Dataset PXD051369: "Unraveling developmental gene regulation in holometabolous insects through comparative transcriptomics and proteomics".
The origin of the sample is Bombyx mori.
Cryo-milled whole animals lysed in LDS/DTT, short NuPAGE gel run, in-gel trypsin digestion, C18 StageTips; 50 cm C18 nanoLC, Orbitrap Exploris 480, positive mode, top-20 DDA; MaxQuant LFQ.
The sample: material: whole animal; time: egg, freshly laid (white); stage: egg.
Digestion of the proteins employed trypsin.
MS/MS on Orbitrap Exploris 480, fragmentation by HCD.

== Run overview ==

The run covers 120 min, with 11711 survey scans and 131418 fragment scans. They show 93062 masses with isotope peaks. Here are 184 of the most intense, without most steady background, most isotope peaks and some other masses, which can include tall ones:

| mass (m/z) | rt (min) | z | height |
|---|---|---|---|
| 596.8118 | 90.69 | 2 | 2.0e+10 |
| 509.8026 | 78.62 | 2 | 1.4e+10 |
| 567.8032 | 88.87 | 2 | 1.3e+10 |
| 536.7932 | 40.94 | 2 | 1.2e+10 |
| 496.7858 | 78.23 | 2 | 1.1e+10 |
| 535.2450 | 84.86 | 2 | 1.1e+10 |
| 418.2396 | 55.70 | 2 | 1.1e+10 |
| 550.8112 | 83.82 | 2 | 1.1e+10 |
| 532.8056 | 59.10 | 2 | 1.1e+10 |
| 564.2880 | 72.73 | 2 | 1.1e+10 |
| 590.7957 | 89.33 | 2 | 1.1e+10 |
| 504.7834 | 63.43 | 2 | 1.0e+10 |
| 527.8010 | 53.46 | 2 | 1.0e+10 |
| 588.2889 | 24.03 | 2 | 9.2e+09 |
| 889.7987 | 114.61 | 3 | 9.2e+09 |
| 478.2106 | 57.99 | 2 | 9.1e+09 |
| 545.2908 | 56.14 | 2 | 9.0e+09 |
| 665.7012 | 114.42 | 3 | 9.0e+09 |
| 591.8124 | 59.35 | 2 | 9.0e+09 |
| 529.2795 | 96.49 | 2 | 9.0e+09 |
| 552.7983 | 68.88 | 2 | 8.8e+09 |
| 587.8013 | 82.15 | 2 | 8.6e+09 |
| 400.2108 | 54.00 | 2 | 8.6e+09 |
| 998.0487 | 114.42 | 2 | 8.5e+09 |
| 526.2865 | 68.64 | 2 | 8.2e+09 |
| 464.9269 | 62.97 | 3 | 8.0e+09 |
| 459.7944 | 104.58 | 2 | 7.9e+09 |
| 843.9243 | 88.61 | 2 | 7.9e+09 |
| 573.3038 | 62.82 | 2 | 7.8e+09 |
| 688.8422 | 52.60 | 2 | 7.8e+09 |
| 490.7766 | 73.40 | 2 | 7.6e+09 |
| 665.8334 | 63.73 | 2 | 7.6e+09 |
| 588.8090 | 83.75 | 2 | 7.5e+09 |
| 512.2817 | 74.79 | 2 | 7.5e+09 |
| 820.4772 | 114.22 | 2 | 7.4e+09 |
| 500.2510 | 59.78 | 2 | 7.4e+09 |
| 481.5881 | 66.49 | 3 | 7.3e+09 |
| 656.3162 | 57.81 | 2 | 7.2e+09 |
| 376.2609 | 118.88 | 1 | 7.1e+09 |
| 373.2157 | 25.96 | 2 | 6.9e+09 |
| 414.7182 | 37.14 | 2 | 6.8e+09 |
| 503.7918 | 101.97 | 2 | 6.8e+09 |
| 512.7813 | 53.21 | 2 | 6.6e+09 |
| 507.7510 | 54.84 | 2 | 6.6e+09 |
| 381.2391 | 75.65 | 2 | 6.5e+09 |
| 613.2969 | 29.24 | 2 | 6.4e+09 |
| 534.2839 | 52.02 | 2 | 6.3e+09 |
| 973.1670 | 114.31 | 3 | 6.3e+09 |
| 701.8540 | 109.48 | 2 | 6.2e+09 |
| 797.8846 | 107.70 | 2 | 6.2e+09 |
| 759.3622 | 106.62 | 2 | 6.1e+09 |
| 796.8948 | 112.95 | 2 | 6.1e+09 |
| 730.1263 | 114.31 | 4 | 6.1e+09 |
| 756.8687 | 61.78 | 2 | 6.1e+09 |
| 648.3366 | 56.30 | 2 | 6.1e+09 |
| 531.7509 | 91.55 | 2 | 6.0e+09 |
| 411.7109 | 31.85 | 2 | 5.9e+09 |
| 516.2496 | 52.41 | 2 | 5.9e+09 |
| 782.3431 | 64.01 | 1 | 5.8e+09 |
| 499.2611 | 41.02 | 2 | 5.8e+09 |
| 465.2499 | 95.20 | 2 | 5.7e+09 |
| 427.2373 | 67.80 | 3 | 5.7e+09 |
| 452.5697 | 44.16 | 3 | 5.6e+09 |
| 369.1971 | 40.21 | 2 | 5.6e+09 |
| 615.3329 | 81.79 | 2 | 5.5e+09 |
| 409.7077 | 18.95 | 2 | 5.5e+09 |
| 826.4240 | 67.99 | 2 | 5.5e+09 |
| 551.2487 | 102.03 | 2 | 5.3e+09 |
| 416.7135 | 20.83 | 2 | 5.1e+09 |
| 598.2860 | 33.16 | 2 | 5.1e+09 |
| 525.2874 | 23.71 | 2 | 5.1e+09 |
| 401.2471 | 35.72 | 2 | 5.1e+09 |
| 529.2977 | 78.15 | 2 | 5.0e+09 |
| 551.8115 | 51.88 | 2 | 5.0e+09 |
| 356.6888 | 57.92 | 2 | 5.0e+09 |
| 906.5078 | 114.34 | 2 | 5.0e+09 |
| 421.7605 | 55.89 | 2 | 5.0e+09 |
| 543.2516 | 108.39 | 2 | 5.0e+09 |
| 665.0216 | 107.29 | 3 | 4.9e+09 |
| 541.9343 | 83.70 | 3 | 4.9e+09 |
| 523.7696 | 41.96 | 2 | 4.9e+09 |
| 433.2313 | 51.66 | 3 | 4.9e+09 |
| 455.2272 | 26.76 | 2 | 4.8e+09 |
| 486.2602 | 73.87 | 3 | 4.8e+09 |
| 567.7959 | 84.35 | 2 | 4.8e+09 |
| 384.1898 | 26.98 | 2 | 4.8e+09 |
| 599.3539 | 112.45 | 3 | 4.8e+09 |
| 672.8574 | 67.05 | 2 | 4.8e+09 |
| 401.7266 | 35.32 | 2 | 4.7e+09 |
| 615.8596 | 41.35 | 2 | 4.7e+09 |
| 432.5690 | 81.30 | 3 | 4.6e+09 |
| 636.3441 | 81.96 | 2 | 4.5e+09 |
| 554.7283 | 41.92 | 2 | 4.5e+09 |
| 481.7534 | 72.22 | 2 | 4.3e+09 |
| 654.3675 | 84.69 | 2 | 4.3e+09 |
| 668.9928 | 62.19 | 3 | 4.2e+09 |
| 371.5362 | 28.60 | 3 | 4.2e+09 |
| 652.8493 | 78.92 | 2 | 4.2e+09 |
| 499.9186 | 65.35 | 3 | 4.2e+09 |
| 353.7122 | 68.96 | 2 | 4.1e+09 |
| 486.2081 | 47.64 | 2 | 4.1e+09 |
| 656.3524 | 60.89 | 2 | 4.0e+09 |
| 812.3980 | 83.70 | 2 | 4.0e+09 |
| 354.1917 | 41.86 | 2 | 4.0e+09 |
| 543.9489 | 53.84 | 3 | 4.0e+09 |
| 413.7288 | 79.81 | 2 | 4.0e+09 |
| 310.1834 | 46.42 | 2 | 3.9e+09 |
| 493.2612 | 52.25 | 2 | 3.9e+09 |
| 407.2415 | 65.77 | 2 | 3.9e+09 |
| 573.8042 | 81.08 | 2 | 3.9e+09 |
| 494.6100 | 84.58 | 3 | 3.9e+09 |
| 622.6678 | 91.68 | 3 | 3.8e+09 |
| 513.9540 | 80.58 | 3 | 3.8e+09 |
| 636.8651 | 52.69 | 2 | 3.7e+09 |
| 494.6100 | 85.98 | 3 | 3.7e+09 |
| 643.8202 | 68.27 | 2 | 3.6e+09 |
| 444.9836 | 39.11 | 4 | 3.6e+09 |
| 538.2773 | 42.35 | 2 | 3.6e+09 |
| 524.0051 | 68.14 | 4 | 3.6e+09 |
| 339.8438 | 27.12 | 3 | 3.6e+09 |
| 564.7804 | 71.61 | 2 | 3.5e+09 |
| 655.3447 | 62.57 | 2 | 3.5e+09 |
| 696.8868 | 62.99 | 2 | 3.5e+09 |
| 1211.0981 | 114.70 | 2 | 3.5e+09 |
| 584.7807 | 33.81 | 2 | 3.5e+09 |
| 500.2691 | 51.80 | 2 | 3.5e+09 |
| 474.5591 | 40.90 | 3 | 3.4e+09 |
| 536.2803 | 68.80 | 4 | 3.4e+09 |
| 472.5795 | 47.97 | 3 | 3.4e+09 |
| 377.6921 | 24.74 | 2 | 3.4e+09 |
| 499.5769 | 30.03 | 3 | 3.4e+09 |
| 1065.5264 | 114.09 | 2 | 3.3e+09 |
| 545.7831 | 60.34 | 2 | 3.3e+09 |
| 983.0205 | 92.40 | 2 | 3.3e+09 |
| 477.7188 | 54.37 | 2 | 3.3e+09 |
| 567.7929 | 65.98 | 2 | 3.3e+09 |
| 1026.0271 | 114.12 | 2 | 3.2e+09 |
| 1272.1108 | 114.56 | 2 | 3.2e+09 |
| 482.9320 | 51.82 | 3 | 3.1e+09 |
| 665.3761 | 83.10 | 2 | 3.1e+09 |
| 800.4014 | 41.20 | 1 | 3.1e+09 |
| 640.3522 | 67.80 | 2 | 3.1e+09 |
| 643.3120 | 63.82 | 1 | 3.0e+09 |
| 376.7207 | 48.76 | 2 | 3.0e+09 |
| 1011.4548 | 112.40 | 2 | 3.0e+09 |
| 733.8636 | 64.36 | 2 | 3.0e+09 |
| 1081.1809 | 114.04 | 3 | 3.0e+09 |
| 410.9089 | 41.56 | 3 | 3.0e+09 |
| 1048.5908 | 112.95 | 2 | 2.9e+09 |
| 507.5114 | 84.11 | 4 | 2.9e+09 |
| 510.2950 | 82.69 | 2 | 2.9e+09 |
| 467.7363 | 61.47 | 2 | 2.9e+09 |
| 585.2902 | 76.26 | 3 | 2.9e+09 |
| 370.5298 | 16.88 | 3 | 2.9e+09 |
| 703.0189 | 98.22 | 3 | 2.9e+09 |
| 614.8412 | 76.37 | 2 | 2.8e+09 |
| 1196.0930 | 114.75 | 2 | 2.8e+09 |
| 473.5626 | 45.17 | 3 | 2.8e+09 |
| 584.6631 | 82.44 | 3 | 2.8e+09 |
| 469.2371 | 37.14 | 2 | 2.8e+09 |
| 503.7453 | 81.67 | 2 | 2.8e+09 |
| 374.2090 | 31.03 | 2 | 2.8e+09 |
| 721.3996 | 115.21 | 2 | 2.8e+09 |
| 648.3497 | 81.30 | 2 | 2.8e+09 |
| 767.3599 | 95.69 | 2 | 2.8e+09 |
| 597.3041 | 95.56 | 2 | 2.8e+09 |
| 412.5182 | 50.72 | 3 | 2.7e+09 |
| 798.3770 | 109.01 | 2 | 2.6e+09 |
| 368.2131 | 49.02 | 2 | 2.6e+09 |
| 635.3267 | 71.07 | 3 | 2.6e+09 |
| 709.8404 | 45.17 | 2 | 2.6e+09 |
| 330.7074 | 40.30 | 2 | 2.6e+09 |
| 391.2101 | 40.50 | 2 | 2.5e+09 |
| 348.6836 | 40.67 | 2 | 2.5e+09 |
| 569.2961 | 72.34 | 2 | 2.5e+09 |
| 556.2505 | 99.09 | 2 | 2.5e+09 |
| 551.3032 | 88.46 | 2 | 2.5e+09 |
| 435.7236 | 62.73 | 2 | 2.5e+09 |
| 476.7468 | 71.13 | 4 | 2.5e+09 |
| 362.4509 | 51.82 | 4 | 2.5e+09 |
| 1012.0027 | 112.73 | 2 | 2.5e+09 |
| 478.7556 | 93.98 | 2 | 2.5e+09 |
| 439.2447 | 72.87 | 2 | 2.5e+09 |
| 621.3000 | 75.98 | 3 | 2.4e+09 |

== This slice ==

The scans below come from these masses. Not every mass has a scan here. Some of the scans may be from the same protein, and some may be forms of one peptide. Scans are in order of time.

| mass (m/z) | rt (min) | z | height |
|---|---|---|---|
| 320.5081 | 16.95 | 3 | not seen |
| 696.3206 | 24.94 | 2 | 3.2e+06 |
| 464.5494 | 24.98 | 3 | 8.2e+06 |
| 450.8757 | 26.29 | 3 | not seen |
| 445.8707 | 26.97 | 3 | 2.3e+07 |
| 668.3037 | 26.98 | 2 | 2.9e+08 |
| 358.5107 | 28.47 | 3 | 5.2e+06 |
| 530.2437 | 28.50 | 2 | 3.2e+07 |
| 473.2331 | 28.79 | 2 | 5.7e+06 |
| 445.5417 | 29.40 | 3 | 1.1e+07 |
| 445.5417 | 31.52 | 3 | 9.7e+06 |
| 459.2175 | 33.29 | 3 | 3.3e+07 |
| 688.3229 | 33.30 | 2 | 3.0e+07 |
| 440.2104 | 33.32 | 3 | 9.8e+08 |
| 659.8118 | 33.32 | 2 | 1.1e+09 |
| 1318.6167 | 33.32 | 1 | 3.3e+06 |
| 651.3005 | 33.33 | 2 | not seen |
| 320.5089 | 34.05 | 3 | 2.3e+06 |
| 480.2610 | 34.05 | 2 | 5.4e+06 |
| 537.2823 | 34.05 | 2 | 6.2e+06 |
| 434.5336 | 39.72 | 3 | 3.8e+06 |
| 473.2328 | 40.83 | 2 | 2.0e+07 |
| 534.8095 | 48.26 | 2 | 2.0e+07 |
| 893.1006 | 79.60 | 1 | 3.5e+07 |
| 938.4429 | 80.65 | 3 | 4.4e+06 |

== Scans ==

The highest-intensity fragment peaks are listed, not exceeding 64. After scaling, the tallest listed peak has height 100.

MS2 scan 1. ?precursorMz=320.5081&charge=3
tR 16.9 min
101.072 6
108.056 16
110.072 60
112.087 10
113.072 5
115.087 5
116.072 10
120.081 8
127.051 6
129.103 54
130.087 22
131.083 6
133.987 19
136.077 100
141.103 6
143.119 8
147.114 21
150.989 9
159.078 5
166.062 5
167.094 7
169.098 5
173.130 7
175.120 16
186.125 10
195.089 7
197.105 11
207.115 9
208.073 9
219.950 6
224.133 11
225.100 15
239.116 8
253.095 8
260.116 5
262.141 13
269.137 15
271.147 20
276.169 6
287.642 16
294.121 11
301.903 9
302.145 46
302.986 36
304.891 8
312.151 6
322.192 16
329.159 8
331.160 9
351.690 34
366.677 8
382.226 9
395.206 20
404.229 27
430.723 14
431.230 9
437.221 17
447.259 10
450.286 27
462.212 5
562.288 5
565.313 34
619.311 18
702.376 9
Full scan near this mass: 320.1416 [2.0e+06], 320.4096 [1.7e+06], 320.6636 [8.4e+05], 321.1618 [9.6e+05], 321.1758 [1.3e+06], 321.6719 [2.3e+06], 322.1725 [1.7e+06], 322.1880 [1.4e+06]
Top candidate: VASHDFRK
How sure: 99%
Assignments: 110.072 = immonium H, 129.103 = y1-H2O+, 565.313 = y4+, 351.690 = y5++, 450.286 = y3+, 130.087 = y1-NH3+, 147.114 = y1+, 395.206 = b4+, 430.723 = y7++, 112.087 = immonium R-NH3, 702.376 = y5+, 329.159 = b6++, 143.119 = a2+, 120.081 = immonium F

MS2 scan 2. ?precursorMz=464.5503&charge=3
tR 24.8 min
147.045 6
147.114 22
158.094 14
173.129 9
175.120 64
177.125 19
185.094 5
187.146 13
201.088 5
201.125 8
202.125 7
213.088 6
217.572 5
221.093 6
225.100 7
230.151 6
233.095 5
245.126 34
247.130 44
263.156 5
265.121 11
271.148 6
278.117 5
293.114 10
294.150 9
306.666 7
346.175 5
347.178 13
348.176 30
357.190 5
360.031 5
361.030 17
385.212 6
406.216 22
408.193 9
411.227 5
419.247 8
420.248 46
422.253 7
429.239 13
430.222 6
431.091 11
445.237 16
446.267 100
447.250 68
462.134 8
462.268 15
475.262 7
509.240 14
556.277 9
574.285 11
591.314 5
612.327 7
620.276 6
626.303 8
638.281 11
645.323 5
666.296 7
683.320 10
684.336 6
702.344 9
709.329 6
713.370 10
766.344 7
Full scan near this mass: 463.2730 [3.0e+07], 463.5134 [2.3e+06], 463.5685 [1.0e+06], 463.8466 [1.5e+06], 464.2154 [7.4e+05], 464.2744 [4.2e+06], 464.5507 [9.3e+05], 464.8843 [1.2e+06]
Top candidate: K[Carbamidomethyl]YNYGAETNM[Oxidation]K
How sure: 30%
Other candidates: [Carbamidomethyl]-KYNYGAETNM[Oxidation]K 5%; another sequence or form 65%
The site of the modification is ambiguous.
Assignments (top candidate): 147.114 = y1+, 509.240 = y4+, 638.281 = y5+, 574.285 = y5-CH4SO+, 683.320 = b5+, 294.150 = y2+, 408.193 = y3+, 702.344 = y7-CH4SO+, 626.303 = b4+, 666.296 = b5-NH3+, 766.344 = y7+, 230.151 = y2-CH4SO+, 620.276 = y5-H2O+, 709.329 = y6+, 645.323 = y6-CH4SO+

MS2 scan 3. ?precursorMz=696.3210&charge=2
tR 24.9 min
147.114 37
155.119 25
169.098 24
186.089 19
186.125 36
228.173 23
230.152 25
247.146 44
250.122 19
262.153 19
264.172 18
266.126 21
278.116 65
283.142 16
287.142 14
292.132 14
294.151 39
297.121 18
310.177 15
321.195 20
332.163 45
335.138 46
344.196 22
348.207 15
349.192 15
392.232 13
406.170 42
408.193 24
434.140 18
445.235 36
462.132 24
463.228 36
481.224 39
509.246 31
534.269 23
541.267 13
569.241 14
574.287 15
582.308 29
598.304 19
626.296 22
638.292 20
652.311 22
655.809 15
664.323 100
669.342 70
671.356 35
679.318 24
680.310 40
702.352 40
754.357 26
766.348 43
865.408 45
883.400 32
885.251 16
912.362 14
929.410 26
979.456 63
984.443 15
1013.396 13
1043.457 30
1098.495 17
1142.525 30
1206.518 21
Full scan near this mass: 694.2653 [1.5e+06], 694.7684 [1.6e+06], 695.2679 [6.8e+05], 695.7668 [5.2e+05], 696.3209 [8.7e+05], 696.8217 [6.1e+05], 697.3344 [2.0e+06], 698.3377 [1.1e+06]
Top candidate: K[Carbamidomethyl]YNYGAETNM[Oxidation]K
How sure: 80%
Other candidates: [Carbamidomethyl]-KYNYGAETNM[Oxidation]K 10%
The site of the modification is ambiguous.
Assignments (top candidate): 664.323 = parent-CH4SO++, 979.456 = y9-CH4SO+, 335.138 = int. NYG, 332.163 = b2-NH3+, 865.408 = y8-CH4SO+, 766.348 = y7+, 294.151 = y2+, 147.114 = y1+, 463.228 = b3+, 883.400 = b7+, 509.246 = y4+, 1142.525 = y10-CH4SO+, 1043.457 = y9+, 754.357 = b6+, 929.410 = y8+, 230.152 = y2-CH4SO+, 408.193 = y3+, 626.296 = b4+, 344.196 = y3-CH4SO+, 1206.518 = y10+, 321.195 = a2+, 638.292 = y5+, 598.304 = a4+, 1098.495 = b9+, 984.443 = b8+, 574.287 = y5-CH4SO+, 349.192 = b2+, 292.132 = int. YGA

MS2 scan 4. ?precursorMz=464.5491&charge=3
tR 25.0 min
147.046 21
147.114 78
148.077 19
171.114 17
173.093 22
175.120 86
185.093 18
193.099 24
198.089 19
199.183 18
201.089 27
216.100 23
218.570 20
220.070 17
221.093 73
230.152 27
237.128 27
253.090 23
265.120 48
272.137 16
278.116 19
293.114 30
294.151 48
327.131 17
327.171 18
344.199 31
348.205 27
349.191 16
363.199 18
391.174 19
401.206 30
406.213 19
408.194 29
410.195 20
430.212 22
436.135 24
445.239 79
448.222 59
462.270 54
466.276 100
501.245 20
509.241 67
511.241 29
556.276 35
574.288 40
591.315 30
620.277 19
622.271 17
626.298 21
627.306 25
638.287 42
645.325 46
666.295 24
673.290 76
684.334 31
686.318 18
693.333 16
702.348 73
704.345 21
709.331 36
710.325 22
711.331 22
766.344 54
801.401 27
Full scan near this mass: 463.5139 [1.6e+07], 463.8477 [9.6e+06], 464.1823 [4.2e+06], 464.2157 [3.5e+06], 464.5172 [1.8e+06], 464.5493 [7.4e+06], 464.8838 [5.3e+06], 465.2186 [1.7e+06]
Top candidate: K[Carbamidomethyl]YNYGAETNM[Oxidation]K
How sure: 40%
Other candidates: [Carbamidomethyl]-KYNYGAETNM[Oxidation]K 35%; another sequence or form 25%
The site of the modification is ambiguous.
Assignments (top candidate): 147.114 = y1+, 702.348 = y7-CH4SO+, 509.241 = y4+, 766.344 = y7+, 294.151 = y2+, 645.325 = y6-CH4SO+, 638.287 = y5+, 574.288 = y5-CH4SO+, 709.331 = y6+, 408.194 = y3+, 230.152 = y2-CH4SO+, 666.295 = b5-NH3+, 626.298 = b4+, 620.277 = y5-H2O+, 349.191 = b2+

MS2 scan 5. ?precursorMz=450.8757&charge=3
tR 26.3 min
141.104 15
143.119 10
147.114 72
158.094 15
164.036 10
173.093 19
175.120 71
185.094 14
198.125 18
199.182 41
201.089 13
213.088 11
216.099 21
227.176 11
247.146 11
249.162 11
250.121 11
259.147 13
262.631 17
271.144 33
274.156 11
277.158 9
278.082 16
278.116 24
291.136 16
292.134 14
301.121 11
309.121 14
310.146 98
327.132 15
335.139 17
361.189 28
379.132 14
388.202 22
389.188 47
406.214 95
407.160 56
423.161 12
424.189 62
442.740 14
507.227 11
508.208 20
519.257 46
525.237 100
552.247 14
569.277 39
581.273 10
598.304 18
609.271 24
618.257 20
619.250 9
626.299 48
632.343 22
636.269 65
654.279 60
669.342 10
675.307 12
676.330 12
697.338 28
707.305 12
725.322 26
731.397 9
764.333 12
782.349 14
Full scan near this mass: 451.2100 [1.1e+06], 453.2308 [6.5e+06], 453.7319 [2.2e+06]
Top candidate: KYNYGAETNM[Dioxidation]K
How sure: 90%
Assignments: 525.237 = y4+, 310.146 = y2+, 406.214 = b3+, 147.114 = y1+, 636.269 = y5-H2O+, 424.189 = y3+, 654.279 = y5+, 407.160 = y3-NH3+, 626.299 = b5+, 389.188 = b3-NH3+, 569.277 = b4+, 697.338 = b6+, 725.322 = y6+, 278.116 = int. YN, 609.271 = b5-NH3+, 388.202 = b3-H2O+, 216.099 = int. TN, 508.208 = y4-NH3+, 173.093 = int. AE-CO, 598.304 = a5+, 335.139 = int. NYG, 278.082 = int. NM[Dioxidation], 782.349 = y7+, 552.247 = b4-NH3+, 292.134 = y2-H2O+, 379.132 = int. TNM[Dioxidation], 201.089 = int. AE, 764.333 = y7-H2O+, 707.305 = y6-H2O+, 507.227 = y4-H2O+, 250.121 = int. YN-CO, 274.156 = b2-H2O+, 669.342 = a6+

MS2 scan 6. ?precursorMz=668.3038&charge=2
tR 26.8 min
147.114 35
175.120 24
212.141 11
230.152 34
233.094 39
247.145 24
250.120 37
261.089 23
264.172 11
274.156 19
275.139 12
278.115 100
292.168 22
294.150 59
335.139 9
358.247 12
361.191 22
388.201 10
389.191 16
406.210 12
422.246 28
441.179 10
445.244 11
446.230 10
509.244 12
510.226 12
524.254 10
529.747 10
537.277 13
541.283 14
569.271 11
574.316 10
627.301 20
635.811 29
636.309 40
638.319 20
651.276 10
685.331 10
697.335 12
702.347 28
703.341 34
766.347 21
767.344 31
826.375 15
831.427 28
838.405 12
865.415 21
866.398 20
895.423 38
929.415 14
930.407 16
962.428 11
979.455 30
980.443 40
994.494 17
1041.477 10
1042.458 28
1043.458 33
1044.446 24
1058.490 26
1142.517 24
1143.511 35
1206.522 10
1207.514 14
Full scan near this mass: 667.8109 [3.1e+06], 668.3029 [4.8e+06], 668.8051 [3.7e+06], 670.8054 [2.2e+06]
Top candidate: KYNYGAETNM[Oxidation]K via the M+1 peak
How sure: 45%
Other candidates: KYNYGAETN[Deamidated]M[Oxidation]K 40%
The extra dalton could be deamidation or an isotope peak.
Assignments (top candidate): 294.150 = y2+, 636.309 = parent-CH4SO++ isotope, 147.114 = y1+, 1143.511 = y10-CH4SO+ isotope, 230.152 = y2-CH4SO+, 1043.458 = y9+, 767.344 = y7+ isotope, 979.455 = y9-CH4SO+, 635.811 = parent-CH4SO++, 702.347 = y7-CH4SO+, 1142.517 = y10-CH4SO+, 292.168 = b2+, 766.347 = y7+, 865.415 = y8-CH4SO+, 274.156 = b2-H2O+, 389.191 = b3-NH3+, 826.375 = b7+, 541.283 = a4+, 929.415 = y8+, 275.139 = b2-NH3+, 697.335 = b6+, 509.244 = y4+, 406.210 = b3+, 264.172 = a2+, 445.244 = y4-CH4SO+, 569.271 = b4+, 388.201 = b3-H2O+, 1206.522 = y10+, 1041.477 = b9+, 441.179 = int. YNY, 335.139 = int. NYG

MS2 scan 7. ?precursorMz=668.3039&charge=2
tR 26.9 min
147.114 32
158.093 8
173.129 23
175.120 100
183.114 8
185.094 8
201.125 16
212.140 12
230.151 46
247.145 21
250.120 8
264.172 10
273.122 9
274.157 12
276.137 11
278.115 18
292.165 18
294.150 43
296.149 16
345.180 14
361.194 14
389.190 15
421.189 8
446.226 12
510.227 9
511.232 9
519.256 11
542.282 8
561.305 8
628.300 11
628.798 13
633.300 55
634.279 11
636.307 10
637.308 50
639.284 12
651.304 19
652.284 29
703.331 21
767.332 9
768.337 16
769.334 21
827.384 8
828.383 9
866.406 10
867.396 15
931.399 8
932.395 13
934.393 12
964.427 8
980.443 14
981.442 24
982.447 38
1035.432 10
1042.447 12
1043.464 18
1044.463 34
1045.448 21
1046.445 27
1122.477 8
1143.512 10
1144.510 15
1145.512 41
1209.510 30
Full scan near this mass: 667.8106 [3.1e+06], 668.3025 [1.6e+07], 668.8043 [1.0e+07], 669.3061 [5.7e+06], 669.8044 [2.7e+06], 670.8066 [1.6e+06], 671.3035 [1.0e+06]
Against scan 5, the neutral mass is about 15.01 Da lighter. Shared peaks include scan 5's y1+. Shifted by that mass: scan 5's y4+ to 510.227, y7+ to 767.332.
Top candidate: KYNYGAETN[Deamidated]M[Oxidation]K
How sure: 55%
Other candidates: another sequence or form 45%
Assignments: 230.151 = y2-CH4SO+, 294.150 = y2+, 147.114 = y1+, 703.331 = y7-CH4SO+, 292.165 = b2+, 389.190 = b3-NH3+, 345.180 = y3-CH4SO+, 980.443 = y9-CH4SO+, 446.226 = y4-CH4SO+, 274.157 = b2-H2O+, 1042.447 = b9+, 276.137 = y2-H2O+, 264.172 = a2+, 510.227 = y4+, 767.332 = y7+

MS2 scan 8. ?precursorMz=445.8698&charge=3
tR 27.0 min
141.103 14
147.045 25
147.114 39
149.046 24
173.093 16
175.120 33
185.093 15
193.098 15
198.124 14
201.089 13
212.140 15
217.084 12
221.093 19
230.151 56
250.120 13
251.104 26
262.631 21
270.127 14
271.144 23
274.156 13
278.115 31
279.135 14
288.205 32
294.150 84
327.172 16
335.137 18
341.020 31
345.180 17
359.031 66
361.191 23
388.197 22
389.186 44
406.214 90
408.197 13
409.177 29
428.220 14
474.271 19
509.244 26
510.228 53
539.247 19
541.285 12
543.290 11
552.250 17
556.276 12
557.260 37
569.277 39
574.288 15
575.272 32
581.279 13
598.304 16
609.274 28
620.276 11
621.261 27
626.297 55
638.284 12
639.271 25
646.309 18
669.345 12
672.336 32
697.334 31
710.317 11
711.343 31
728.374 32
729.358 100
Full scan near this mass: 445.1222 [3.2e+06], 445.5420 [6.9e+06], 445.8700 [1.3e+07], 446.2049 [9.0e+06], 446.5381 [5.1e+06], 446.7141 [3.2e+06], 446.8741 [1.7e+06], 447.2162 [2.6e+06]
Against scan 5, the neutral mass is about 15.02 Da lighter. The peaks in common include that scan's b3+, b4+, b5+, b6+ and y1+. Moved by the same mass: that scan's y3+ to 409.177, y4+ to 510.228, y5+ to 639.271.
Top candidate: KYNYGAETN[Deamidated]M[Oxidation]K
How sure: 99%
Assignments: 406.214 = b3+, 294.150 = y2+, 230.151 = y2-CH4SO+, 626.297 = b5+, 510.228 = y4+, 389.186 = b3-NH3+, 147.114 = y1+, 569.277 = b4+, 575.272 = y5-CH4SO+, 697.334 = b6+, 409.177 = y3+, 609.274 = b5-NH3+, 621.261 = y5-H2O+, 639.271 = y5+, 388.197 = b3-H2O+, 335.137 = int. NYG, 646.309 = y6-CH4SO+, 345.180 = y3-CH4SO+, 552.250 = b4-NH3+, 598.304 = a5+, 274.156 = b2-H2O+, 541.285 = a4+, 669.345 = a6+

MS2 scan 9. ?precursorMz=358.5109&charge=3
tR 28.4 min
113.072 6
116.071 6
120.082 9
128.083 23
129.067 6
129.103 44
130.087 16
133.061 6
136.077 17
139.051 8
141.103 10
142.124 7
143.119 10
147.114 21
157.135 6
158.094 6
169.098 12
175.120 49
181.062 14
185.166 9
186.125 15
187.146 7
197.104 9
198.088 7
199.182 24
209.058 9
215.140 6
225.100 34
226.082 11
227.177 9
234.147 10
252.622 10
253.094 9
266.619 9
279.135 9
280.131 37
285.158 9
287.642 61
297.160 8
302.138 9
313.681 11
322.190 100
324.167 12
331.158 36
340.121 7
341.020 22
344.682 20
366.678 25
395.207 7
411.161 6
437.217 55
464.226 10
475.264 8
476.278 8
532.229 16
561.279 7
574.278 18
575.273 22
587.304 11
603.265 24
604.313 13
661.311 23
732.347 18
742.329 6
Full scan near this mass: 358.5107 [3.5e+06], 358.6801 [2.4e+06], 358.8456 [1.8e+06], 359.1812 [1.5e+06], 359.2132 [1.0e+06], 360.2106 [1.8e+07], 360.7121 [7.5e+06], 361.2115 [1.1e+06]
Top candidate: QNVASHDFR
How sure: 99%
Assignments: 322.190 = y2+, 287.642 = y4++, 437.217 = y3+, 175.120 = y1+, 331.158 = y5++, 225.100 = b2-H2O+, 366.678 = y6++, 661.311 = y5+, 732.347 = y6+, 574.278 = y4+, 324.167 = b3-H2O+, 226.082 = b2-NH3+, 464.226 = y8-H2O++, 285.158 = int. NVA, 253.094 = int. HD, 120.082 = immonium F, 395.207 = b4-H2O+, 158.094 = y1-NH3+

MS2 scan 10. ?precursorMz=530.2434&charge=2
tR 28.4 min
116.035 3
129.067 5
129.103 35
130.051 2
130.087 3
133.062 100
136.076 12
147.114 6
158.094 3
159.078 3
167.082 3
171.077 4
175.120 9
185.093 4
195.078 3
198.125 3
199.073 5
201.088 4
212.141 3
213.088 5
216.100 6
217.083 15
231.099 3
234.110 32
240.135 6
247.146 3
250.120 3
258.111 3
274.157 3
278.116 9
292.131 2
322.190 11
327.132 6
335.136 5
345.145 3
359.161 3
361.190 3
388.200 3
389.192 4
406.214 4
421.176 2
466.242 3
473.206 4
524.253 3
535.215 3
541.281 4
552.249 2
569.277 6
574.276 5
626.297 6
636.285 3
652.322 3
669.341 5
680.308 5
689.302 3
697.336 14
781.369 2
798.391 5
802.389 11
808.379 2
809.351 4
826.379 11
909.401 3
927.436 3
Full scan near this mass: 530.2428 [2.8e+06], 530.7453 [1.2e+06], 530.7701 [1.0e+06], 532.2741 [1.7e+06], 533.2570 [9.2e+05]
Against scan 5, this peptide measures about 291.13 Da lighter. The peaks in common include that scan's b3+, b4+, b5+ and b6+. Moved by the same mass: that scan's y4+ to 234.110 (y2+ here).
Top candidate: KYNYGAETN
How sure: 99%
Assignments: 133.062 = y1+, 234.110 = y2+, 217.083 = y2-NH3+, 697.336 = b6+, 136.076 = immonium Y, 826.379 = b7+, 278.116 = int. YN, 216.100 = y2-H2O+, 626.297 = b5+, 569.277 = b4+, 669.341 = a6+, 213.088 = int. ET-H2O, 129.067 = int. GA, 335.136 = int. NYG, 680.308 = b6-NH3+, 541.281 = a4+, 201.088 = int. AE, 809.351 = b7-NH3+, 473.206 = y5-H2O+, 406.214 = b3+, 388.200 = b3-H2O+, 345.145 = y3-H2O+, 250.120 = int. YN-CO, 359.161 = int. GAET, 927.436 = b8+, 258.111 = int. GAE, 231.099 = int. ET, 274.157 = b2-H2O+, 116.035 = y1-NH3+, 292.131 = int. YGA, 421.176 = int. YGAE, 552.249 = b4-NH3+

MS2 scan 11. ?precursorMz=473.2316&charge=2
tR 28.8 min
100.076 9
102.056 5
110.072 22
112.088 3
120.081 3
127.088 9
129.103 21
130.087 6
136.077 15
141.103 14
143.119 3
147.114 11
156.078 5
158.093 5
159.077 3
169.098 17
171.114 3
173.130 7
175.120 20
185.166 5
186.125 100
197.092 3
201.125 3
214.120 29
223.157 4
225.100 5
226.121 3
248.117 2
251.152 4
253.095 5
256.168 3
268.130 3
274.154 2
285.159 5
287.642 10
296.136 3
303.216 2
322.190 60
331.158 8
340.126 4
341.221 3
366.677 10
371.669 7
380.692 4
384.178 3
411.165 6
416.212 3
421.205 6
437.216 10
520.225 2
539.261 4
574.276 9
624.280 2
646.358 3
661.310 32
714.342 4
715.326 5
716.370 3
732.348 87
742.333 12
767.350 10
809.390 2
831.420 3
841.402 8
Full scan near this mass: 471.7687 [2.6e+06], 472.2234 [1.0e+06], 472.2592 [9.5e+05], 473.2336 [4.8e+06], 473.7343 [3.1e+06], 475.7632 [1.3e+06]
Relative to scan 9, this peptide measures about 128.06 Da lighter. Recurring here: scan 9's y2+, y3+, y4+, y4++, y5+, y5++, y6+ and y6++.
Top candidate: NVASHDFR
How sure: 99%
Assignments: 186.125 = a2+, 732.348 = y6+, 322.190 = y2+, 661.310 = y5+, 214.120 = b2+, 110.072 = immonium H, 175.120 = y1+, 287.642 = y4++, 437.216 = y3+, 366.677 = y6++, 574.276 = y4+, 331.158 = y5++, 411.165 = int. ASHD, 715.326 = y6-NH3+, 285.159 = b3+, 158.093 = y1-NH3+, 253.095 = int. HD, 225.100 = int. SH, 714.342 = y6-H2O+, 340.126 = int. SHD, 831.420 = y7+, 416.212 = y7++, 143.119 = int. VA-CO, 112.088 = immonium R-NH3, 159.077 = int. AS, 268.130 = b3-NH3+, 171.114 = int. VA, 120.081 = immonium F, 197.092 = b2-NH3+, 296.136 = int. ASH, 624.280 = b6+

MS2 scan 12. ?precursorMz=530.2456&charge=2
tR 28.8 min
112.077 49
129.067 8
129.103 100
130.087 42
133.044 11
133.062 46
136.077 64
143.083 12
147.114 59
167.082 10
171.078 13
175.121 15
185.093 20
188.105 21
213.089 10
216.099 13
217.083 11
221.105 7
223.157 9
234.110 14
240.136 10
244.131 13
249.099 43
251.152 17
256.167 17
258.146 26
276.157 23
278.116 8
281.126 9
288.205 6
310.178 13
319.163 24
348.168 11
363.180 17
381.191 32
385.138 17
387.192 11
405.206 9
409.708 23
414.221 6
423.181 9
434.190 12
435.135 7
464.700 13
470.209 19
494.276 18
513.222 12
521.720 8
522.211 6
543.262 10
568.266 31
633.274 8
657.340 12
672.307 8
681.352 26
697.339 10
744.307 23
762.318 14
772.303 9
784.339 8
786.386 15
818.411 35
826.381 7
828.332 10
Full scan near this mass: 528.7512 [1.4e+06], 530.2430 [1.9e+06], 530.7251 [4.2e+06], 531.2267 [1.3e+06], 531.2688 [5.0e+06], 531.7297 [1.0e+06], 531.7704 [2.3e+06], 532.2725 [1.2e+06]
The same precursor as scan 10 and at about the same time. The peaks in common include that scan's b6+, b7+, y1+ and y2+.
Top candidate: KYNYGAETN
How sure: 70%
Other candidates: another sequence or form 30%
Assignments: 136.077 = immonium Y, 133.062 = y1+, 234.110 = y2+, 216.099 = y2-H2O+, 434.190 = y4+, 217.083 = y2-NH3+, 697.339 = b6+, 826.381 = b7+

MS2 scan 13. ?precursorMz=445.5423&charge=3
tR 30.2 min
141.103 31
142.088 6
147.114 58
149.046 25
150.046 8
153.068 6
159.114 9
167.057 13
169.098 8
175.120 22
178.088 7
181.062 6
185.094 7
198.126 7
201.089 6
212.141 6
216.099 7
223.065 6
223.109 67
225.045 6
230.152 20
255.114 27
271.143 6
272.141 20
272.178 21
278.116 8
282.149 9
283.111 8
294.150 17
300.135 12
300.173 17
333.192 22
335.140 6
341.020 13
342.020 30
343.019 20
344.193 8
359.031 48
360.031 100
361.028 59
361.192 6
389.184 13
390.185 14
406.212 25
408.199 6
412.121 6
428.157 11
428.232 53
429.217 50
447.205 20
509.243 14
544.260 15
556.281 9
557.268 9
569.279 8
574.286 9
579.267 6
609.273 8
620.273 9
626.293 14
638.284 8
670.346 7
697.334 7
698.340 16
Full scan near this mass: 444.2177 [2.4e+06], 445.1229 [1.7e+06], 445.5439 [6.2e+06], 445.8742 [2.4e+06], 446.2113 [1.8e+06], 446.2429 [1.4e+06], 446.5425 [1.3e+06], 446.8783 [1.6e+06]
Against scan 8, this peptide measures about 0.98 Da lighter. Recurring here: that scan's b3+, b4+, b5+, b6+, y1+ and y2+. Shifted by that mass: scan 8's y3+ to 408.199, y4+ to 509.243, y5+ to 638.284.
Top candidate: KYNYGAETNM[Oxidation]K
How sure: 99%
Assignments: 147.114 = y1+, 406.212 = b3+, 230.152 = y2-CH4SO+, 294.150 = y2+, 626.293 = b5+, 390.185 = y3-H2O+, 509.243 = y4+, 389.184 = b3-NH3+, 620.273 = y5-H2O+, 574.286 = y5-CH4SO+, 569.279 = b4+, 609.273 = b5-NH3+, 344.193 = y3-CH4SO+, 638.284 = y5+, 697.334 = b6+, 408.199 = y3+

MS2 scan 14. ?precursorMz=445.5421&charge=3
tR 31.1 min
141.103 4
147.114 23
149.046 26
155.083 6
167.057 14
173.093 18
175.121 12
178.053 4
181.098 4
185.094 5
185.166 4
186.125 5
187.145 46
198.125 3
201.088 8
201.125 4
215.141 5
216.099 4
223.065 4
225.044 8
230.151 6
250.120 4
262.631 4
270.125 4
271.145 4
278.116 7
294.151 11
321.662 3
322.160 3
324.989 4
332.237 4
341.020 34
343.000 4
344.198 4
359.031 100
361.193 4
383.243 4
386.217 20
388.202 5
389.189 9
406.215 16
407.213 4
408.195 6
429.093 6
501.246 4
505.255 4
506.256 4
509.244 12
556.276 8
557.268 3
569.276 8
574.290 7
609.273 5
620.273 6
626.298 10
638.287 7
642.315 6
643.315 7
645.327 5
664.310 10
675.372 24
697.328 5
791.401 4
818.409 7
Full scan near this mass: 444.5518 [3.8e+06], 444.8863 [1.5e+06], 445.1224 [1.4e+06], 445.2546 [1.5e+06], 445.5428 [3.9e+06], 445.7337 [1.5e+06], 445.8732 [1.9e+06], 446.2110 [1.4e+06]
Same precursor as scan 13. Recurring here: that scan's b3+, b4+, b5+, y1+, y2+, y3+, y4+ and y5+.
Top candidate: KYNYGAETNM[Oxidation]K
How sure: 99%
Assignments: 147.114 = y1+, 406.215 = b3+, 509.244 = y4+, 294.151 = y2+, 626.298 = b5+, 389.189 = b3-NH3+, 569.276 = b4+, 638.287 = y5+, 574.290 = y5-CH4SO+, 408.195 = y3+, 230.151 = y2-CH4SO+, 620.273 = y5-H2O+, 645.327 = y6-CH4SO+, 609.273 = b5-NH3+, 388.202 = b3-H2O+, 344.198 = y3-CH4SO+

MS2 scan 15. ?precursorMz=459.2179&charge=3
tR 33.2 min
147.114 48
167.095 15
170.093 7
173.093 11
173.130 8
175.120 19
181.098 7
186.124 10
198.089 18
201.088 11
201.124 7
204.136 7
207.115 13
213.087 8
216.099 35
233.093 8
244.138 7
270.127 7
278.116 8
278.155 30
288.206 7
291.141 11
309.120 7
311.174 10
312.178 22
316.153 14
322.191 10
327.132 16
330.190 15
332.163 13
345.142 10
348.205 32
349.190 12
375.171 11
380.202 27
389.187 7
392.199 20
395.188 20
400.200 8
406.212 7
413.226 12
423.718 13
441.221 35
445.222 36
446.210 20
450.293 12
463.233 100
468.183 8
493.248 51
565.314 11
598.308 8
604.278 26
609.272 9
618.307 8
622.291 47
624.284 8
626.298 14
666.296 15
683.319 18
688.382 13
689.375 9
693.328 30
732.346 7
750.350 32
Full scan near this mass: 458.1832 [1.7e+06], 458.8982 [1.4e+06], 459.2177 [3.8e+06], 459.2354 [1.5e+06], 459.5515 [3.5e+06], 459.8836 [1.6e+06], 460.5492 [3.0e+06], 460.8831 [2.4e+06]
Top candidate: [Carbamidomethyl]-KYNYGAETNMK
How sure: 70%
Other candidates: K[Carbamidomethyl]YNYGAETNMK 5%; another sequence or form 25%
The site of the modification is ambiguous.
Assignments (top candidate): 463.233 = b3+, 493.248 = y4+, 147.114 = y1+, 622.291 = y5+, 445.222 = b3-H2O+, 216.099 = int. TN, 750.350 = y7+, 278.155 = y2+, 693.328 = y6+, 604.278 = y5-H2O+, 446.210 = b3-NH3+, 392.199 = y3+, 683.319 = b5+, 198.089 = int. TN-H2O, 327.132 = int. ETN-H2O, 666.296 = b5-NH3+, 626.298 = b4+, 332.163 = b2-NH3+, 349.190 = b2+, 201.088 = int. AE, 173.093 = int. AE-CO, 375.171 = y3-NH3+, 186.124 = b1+, 345.142 = int. ETN, 609.272 = b4-NH3+, 278.116 = int. YN, 732.346 = y7-H2O+

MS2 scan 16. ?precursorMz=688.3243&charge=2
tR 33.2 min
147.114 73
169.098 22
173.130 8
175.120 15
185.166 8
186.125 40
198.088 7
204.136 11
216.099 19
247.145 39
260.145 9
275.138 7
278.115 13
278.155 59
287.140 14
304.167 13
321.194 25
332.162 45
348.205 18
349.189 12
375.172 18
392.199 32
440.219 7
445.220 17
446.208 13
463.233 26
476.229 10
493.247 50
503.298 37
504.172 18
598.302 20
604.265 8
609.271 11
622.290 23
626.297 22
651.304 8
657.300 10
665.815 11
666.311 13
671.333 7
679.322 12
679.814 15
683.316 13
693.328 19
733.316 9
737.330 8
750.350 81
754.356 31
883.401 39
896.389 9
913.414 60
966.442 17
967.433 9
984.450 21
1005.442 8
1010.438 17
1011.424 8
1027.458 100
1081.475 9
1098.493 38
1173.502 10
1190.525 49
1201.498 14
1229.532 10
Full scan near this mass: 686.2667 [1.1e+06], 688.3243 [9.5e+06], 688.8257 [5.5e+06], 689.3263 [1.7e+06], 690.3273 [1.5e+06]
Top candidate: [Carbamidomethyl]-KYNYGAETNMK
How sure: 75%
Other candidates: K[Carbamidomethyl]YNYGAETNMK 15%
The site of the modification is ambiguous.
Assignments (top candidate): 1027.458 = y9+, 750.350 = y7+, 147.114 = y1+, 913.414 = y8+, 278.155 = y2+, 493.247 = y4+, 1190.525 = y10+, 332.162 = b2-NH3+, 186.125 = b1+, 883.401 = b7+, 1098.493 = b9+, 392.199 = y3+, 754.356 = b6+, 463.233 = b3+, 321.194 = a2+, 622.290 = y5+, 626.297 = b4+, 984.450 = b8+, 598.302 = a4+, 216.099 = int. TN, 693.328 = y6+, 375.172 = y3-NH3+, 445.220 = b3-H2O+, 1010.438 = y9-NH3+, 966.442 = b8-H2O+, 679.814 = parent-NH3++, 278.115 = int. YN, 446.208 = b3-NH3+, 683.316 = b5+, 679.322 = parent-H2O++, 349.189 = b2+, 609.271 = b4-NH3+, 1173.502 = y10-NH3+, 1229.532 = b10+, 1081.475 = b9-NH3+, 733.316 = y7-NH3+, 896.389 = y8-NH3+, 260.145 = y2-H2O+, 737.330 = b6-NH3+, 198.088 = int. TN-H2O

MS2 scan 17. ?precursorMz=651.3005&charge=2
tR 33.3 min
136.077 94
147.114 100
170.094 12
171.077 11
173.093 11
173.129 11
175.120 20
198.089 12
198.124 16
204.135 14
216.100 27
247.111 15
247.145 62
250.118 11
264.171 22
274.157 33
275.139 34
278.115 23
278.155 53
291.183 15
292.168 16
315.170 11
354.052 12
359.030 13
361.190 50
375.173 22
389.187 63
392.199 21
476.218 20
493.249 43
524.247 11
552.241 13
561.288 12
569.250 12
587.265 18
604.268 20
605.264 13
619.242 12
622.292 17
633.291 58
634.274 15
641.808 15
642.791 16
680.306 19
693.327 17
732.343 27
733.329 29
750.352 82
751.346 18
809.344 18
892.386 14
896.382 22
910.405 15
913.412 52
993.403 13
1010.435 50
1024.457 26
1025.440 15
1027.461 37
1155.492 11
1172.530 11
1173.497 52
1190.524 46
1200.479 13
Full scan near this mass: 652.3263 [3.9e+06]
Top candidate: KYN[Ammonia-loss]YGAETNMK
How sure: 75%
Other candidates: another sequence or form 25%
Assignments: 147.114 = y1+, 136.077 = immonium Y, 750.352 = y7+, 389.187 = b3+, 278.155 = y2+, 1173.497 = y10+, 913.412 = y8+, 361.190 = a3+, 1010.435 = y9+, 493.249 = y4+, 275.139 = b2-NH3+, 274.157 = b2-H2O+, 733.329 = y7-NH3+, 216.100 = int. TN, 732.343 = y7-H2O+, 1024.457 = b9+, 264.171 = a2+, 896.382 = y8-NH3+, 375.173 = y3-NH3+, 392.199 = y3+, 476.218 = y4-NH3+, 604.268 = y5-H2O+, 680.306 = b6+, 809.344 = b7+, 693.327 = y6+, 622.292 = y5+, 292.168 = b2+, 642.791 = parent-NH3++, 910.405 = b8+, 892.386 = b8-H2O+, 552.241 = b4+, 993.403 = y9-NH3+, 605.264 = y5-NH3+, 569.250 = b10-H2O++, 198.089 = int. TN-H2O, 1155.492 = b10+

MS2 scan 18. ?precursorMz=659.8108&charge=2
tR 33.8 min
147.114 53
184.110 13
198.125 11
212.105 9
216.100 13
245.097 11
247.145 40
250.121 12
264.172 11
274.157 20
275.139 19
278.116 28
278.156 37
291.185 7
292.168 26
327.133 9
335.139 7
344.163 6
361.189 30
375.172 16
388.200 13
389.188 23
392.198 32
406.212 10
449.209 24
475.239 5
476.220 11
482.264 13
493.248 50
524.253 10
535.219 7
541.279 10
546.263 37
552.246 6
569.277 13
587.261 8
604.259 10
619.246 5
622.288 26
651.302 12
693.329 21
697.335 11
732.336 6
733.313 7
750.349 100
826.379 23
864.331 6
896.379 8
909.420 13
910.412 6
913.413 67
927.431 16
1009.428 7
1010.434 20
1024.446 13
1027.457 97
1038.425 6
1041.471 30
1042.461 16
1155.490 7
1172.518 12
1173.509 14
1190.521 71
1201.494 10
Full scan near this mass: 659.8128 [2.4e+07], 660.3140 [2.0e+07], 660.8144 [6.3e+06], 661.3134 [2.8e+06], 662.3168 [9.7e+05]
Against scan 14, the neutral mass is about 16.00 Da lighter. Recurring here: that scan's b3+, b4+ and y1+. Shifted by that mass: scan 14's y2+ to 278.156, y3+ to 392.198, y4+ to 493.248, y5+ to 622.288.
Top candidate: KYNYGAETNMK
How sure: 99%
Assignments: 750.349 = y7+, 1027.457 = y9+, 1190.521 = y10+, 913.413 = y8+, 147.114 = y1+, 493.248 = y4+, 278.156 = y2+, 392.198 = y3+, 1041.471 = b9+, 278.116 = int. YN, 292.168 = b2+, 622.288 = y5+, 826.379 = b7+, 389.188 = b3-NH3+, 693.329 = y6+, 1010.434 = y9-NH3+, 274.157 = b2-H2O+, 275.139 = b2-NH3+, 927.431 = b8+, 375.172 = y3-NH3+, 1173.509 = y10-NH3+, 909.420 = b8-H2O+, 216.100 = int. TN, 388.200 = b3-H2O+, 1024.446 = b9-NH3+, 569.277 = b4+, 651.302 = parent-NH3++, 1172.518 = b10+, 250.121 = int. YN-CO, 476.220 = y4-NH3+, 697.335 = b6+, 264.172 = a2+, 541.279 = a4+, 406.212 = b3+, 896.379 = y8-NH3+, 335.139 = int. NYG, 1155.490 = b10-NH3+, 732.336 = y7-H2O+, 552.246 = b4-NH3+, 475.239 = y4-H2O+

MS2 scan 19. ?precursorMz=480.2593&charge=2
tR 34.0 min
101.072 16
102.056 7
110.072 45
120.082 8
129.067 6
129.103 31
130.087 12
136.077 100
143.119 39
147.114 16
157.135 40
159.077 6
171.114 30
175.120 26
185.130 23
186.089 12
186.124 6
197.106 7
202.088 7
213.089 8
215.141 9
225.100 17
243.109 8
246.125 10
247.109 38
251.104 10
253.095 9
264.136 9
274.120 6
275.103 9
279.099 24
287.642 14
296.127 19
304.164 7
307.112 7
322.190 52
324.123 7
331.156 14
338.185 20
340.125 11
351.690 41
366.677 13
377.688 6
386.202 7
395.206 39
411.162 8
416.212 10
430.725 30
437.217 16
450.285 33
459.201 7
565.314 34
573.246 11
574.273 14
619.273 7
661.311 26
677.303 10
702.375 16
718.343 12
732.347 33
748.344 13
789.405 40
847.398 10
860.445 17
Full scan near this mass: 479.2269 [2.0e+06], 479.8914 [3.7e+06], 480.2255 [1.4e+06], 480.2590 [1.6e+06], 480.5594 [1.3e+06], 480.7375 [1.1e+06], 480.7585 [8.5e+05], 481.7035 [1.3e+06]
Same neutral mass as scan 1, at another charge, but 17 min later. Shared peaks include scan 1's b4+, y1+, y3+, y4+, y5+, y5++ and y7++.
Top candidate: VASHDFRK
How sure: 99%
Assignments: 110.072 = immonium H, 351.690 = y5++, 789.405 = y6+, 143.119 = a2+, 395.206 = b4+, 565.314 = y4+, 450.285 = y3+, 129.103 = y1-H2O+, 430.725 = y7++, 171.114 = b2+, 860.445 = y7+, 147.114 = y1+, 702.375 = y5+, 130.087 = y1-NH3+, 340.125 = int. SHD, 120.082 = immonium F, 411.162 = int. ASHD, 386.202 = y6-H2O++

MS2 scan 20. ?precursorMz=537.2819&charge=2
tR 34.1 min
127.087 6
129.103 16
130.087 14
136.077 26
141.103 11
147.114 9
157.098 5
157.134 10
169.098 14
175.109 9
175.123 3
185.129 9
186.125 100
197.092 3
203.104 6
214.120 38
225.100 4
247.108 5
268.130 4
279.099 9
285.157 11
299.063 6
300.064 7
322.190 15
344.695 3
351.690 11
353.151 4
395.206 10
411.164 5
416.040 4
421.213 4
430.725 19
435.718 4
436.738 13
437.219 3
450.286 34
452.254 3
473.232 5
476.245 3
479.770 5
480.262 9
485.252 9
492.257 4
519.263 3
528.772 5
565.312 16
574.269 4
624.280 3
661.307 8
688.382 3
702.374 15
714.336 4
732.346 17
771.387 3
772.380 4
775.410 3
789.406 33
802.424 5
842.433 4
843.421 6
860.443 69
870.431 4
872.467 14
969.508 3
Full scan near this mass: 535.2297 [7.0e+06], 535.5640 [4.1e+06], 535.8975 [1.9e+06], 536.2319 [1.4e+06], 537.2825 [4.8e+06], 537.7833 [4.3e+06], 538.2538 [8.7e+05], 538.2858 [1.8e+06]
Against scan 19, this peptide measures about 114.05 Da heavier. The two peak together, so the shorter may have broken off the longer in the ion source. The peaks in common include scan 19's y1+, y3+, y4+, y5+, y5++, y6+, y7+ and y7++. Moved by the same mass: scan 19's b2+ to 285.157 (b3+ here).
Top candidate: NVASHDFRK
How sure: 99%
Assignments: 186.125 = a2+, 860.443 = y7+, 214.120 = b2+, 450.286 = y3+, 789.406 = y6+, 430.725 = y7++, 565.312 = y4+, 129.103 = y1-H2O+, 702.374 = y5+, 130.087 = y1-NH3+, 285.157 = b3+, 351.690 = y5++, 395.206 = y6++, 147.114 = y1+, 480.262 = y8++, 843.421 = y7-NH3+, 411.164 = int. ASHD, 528.772 = parent-NH3++, 842.433 = y7-H2O+, 772.380 = y6-NH3+, 268.130 = b3-NH3+, 225.100 = int. SH, 197.092 = b2-NH3+, 624.280 = b6+

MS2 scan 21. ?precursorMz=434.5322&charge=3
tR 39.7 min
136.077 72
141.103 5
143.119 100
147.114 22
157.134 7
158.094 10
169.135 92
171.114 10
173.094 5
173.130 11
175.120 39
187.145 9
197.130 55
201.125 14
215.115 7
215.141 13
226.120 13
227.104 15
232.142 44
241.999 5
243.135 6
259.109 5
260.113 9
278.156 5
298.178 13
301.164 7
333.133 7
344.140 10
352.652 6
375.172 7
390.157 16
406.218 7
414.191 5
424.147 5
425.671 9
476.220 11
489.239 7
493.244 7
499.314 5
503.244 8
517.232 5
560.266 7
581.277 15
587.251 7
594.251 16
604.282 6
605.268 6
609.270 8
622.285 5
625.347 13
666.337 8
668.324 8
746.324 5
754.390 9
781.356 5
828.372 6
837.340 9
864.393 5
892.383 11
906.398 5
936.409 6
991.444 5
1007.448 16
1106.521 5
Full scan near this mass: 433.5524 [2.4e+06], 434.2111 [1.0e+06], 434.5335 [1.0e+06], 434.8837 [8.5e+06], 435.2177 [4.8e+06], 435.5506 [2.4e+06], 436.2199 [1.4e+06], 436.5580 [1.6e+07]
Top candidate: no peptide assigned

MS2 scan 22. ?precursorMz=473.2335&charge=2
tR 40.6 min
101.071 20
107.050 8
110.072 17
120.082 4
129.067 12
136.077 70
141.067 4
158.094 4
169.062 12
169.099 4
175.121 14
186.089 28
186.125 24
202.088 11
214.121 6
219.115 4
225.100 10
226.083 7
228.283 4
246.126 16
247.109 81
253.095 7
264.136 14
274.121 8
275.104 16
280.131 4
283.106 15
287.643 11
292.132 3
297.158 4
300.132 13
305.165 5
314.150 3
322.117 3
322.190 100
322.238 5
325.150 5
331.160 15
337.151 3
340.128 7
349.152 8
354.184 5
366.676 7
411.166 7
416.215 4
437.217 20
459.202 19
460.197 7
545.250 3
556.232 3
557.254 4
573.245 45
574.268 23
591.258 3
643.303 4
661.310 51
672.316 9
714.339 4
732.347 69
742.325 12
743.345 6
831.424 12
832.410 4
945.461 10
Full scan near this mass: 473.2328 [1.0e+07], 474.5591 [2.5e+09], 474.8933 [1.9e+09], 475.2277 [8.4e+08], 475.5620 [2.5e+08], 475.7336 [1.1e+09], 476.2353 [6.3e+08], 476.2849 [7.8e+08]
Same precursor as scan 11, but 12 min later. Shared peaks include that scan's y3+, y4++, y5+, y5++, y6+, y6++, y7+ and y7++.
Top candidate: NVASHDFR
How sure: 99%
Assignments: 322.190 = y2+, 732.347 = y6+, 661.310 = y5+, 186.125 = a2+, 437.217 = y3+, 110.072 = immonium H, 246.126 = b5-H2O++, 331.160 = y5++, 175.121 = y1+, 831.424 = y7+, 287.643 = y4++, 945.461 = parent+, 225.100 = int. SH, 340.128 = int. SHD, 253.095 = int. HD, 411.166 = int. ASHD, 366.676 = y6++, 214.121 = b2+, 354.184 = b4-H2O+, 305.165 = y2-NH3+, 714.339 = y6-H2O+, 643.303 = y5-H2O+, 158.094 = y1-NH3+, 416.215 = y7++, 120.082 = immonium F, 557.254 = y4-NH3+, 322.117 = int. SHD-H2O

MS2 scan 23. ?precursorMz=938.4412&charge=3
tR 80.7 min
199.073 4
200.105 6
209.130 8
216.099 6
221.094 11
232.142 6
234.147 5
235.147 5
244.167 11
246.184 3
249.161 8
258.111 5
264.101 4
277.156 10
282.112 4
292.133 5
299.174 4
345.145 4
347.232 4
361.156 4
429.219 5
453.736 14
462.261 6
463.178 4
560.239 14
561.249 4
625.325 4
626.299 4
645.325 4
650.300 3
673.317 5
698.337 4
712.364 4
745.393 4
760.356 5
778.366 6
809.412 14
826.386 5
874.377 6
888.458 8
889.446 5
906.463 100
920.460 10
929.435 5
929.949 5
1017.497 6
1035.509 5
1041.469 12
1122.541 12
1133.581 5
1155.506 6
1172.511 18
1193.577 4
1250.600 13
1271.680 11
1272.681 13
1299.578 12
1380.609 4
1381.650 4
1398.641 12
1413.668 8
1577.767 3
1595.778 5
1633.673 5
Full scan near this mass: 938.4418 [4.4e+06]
Top candidate: KYNYGAETNMKVYGASEPPSYDLSK via the M+1 peak
How sure: 85%
Other candidates: another sequence or form 15%
Assignments: 906.463 = y8+, 1172.511 = b10+, 809.412 = y7+, 560.239 = int. PPSYD, 453.736 = y8++, 1250.600 = y12+, 1122.541 = y10+, 1041.469 = b9+, 221.094 = int. YG, 1413.668 = y13+, 888.458 = y8-H2O+, 216.099 = int. TN, 1017.497 = y9-H2O+, 462.261 = y4+, 292.133 = int. YGA, 1035.509 = y9+, 826.386 = b7+, 234.147 = y2+, 889.446 = y8-NH3+, 258.111 = int. GAE, 1193.577 = y11+, 712.364 = y6+, 626.299 = b5+, 625.325 = y5+, 345.145 = int. ETN, 698.337 = y13-H2O++, 347.232 = y3+

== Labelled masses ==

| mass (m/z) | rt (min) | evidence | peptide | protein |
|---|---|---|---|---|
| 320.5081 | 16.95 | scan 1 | VASHDFRK | Egg-specific protein (Q17219) |
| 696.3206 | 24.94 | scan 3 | K[Carbamidomethyl]YNYGAETNM[Oxidation]K (site uncertain) | Egg-specific protein (Q17219) |
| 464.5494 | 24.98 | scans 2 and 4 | K[Carbamidomethyl]YNYGAETNM[Oxidation]K (only a guess) | Egg-specific protein (Q17219), if the peptide is right |
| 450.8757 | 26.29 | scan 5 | KYNYGAETNM[Dioxidation]K | Egg-specific protein (Q17219) |
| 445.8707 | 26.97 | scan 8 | KYNYGAETN[Deamidated]M[Oxidation]K | Egg-specific protein (Q17219) |
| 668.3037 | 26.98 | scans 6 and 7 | KYNYGAETN[Deamidated]M[Oxidation]K (uncertain) | Egg-specific protein (Q17219), if the peptide is right |
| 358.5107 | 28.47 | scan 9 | QNVASHDFR | Egg-specific protein (Q17219) |
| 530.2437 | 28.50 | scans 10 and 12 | KYNYGAETN | Egg-specific protein (Q17219) |
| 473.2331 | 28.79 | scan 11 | NVASHDFR | Egg-specific protein (Q17219) |
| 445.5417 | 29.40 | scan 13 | KYNYGAETNM[Oxidation]K | Egg-specific protein (Q17219) |
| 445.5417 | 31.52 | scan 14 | KYNYGAETNM[Oxidation]K | Egg-specific protein (Q17219) |
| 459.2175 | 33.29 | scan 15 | [Carbamidomethyl]-KYNYGAETNMK (uncertain) | Egg-specific protein (Q17219), if the peptide is right |
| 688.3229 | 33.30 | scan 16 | [Carbamidomethyl]-KYNYGAETNMK (site uncertain) | Egg-specific protein (Q17219) |
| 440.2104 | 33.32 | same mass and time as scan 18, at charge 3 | KYNYGAETNMK | Egg-specific protein (Q17219) |
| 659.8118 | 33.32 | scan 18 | KYNYGAETNMK | Egg-specific protein (Q17219) |
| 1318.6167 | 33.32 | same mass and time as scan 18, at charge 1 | KYNYGAETNMK | Egg-specific protein (Q17219) |
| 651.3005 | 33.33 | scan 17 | KYN[Ammonia-loss]YGAETNMK (uncertain) | Egg-specific protein (Q17219), if the peptide is right |
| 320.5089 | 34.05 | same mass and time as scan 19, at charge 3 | VASHDFRK | Egg-specific protein (Q17219) |
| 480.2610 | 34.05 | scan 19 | VASHDFRK | Egg-specific protein (Q17219) |
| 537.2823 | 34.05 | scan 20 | NVASHDFRK | Egg-specific protein (Q17219) |
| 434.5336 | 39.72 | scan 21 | not assigned | - |
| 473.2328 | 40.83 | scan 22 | NVASHDFR | Egg-specific protein (Q17219) |
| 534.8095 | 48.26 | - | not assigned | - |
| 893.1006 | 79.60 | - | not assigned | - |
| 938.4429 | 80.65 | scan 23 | KYNYGAETNMKVYGASEPPSYDLSK via the M+1 peak | Egg-specific protein (Q17219) |

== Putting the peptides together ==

- Scans 1, 3, 5, 6, 8, 9, 10, 11, 13, 14, 16, 18, 19, 20, 22 and 23: 7 peptides of Egg-specific protein (693022, Q17219). These scans cover residues 456-489 of its 559 residues. Scans 2, 4, 7, 12, 15 and 17 may belong here too.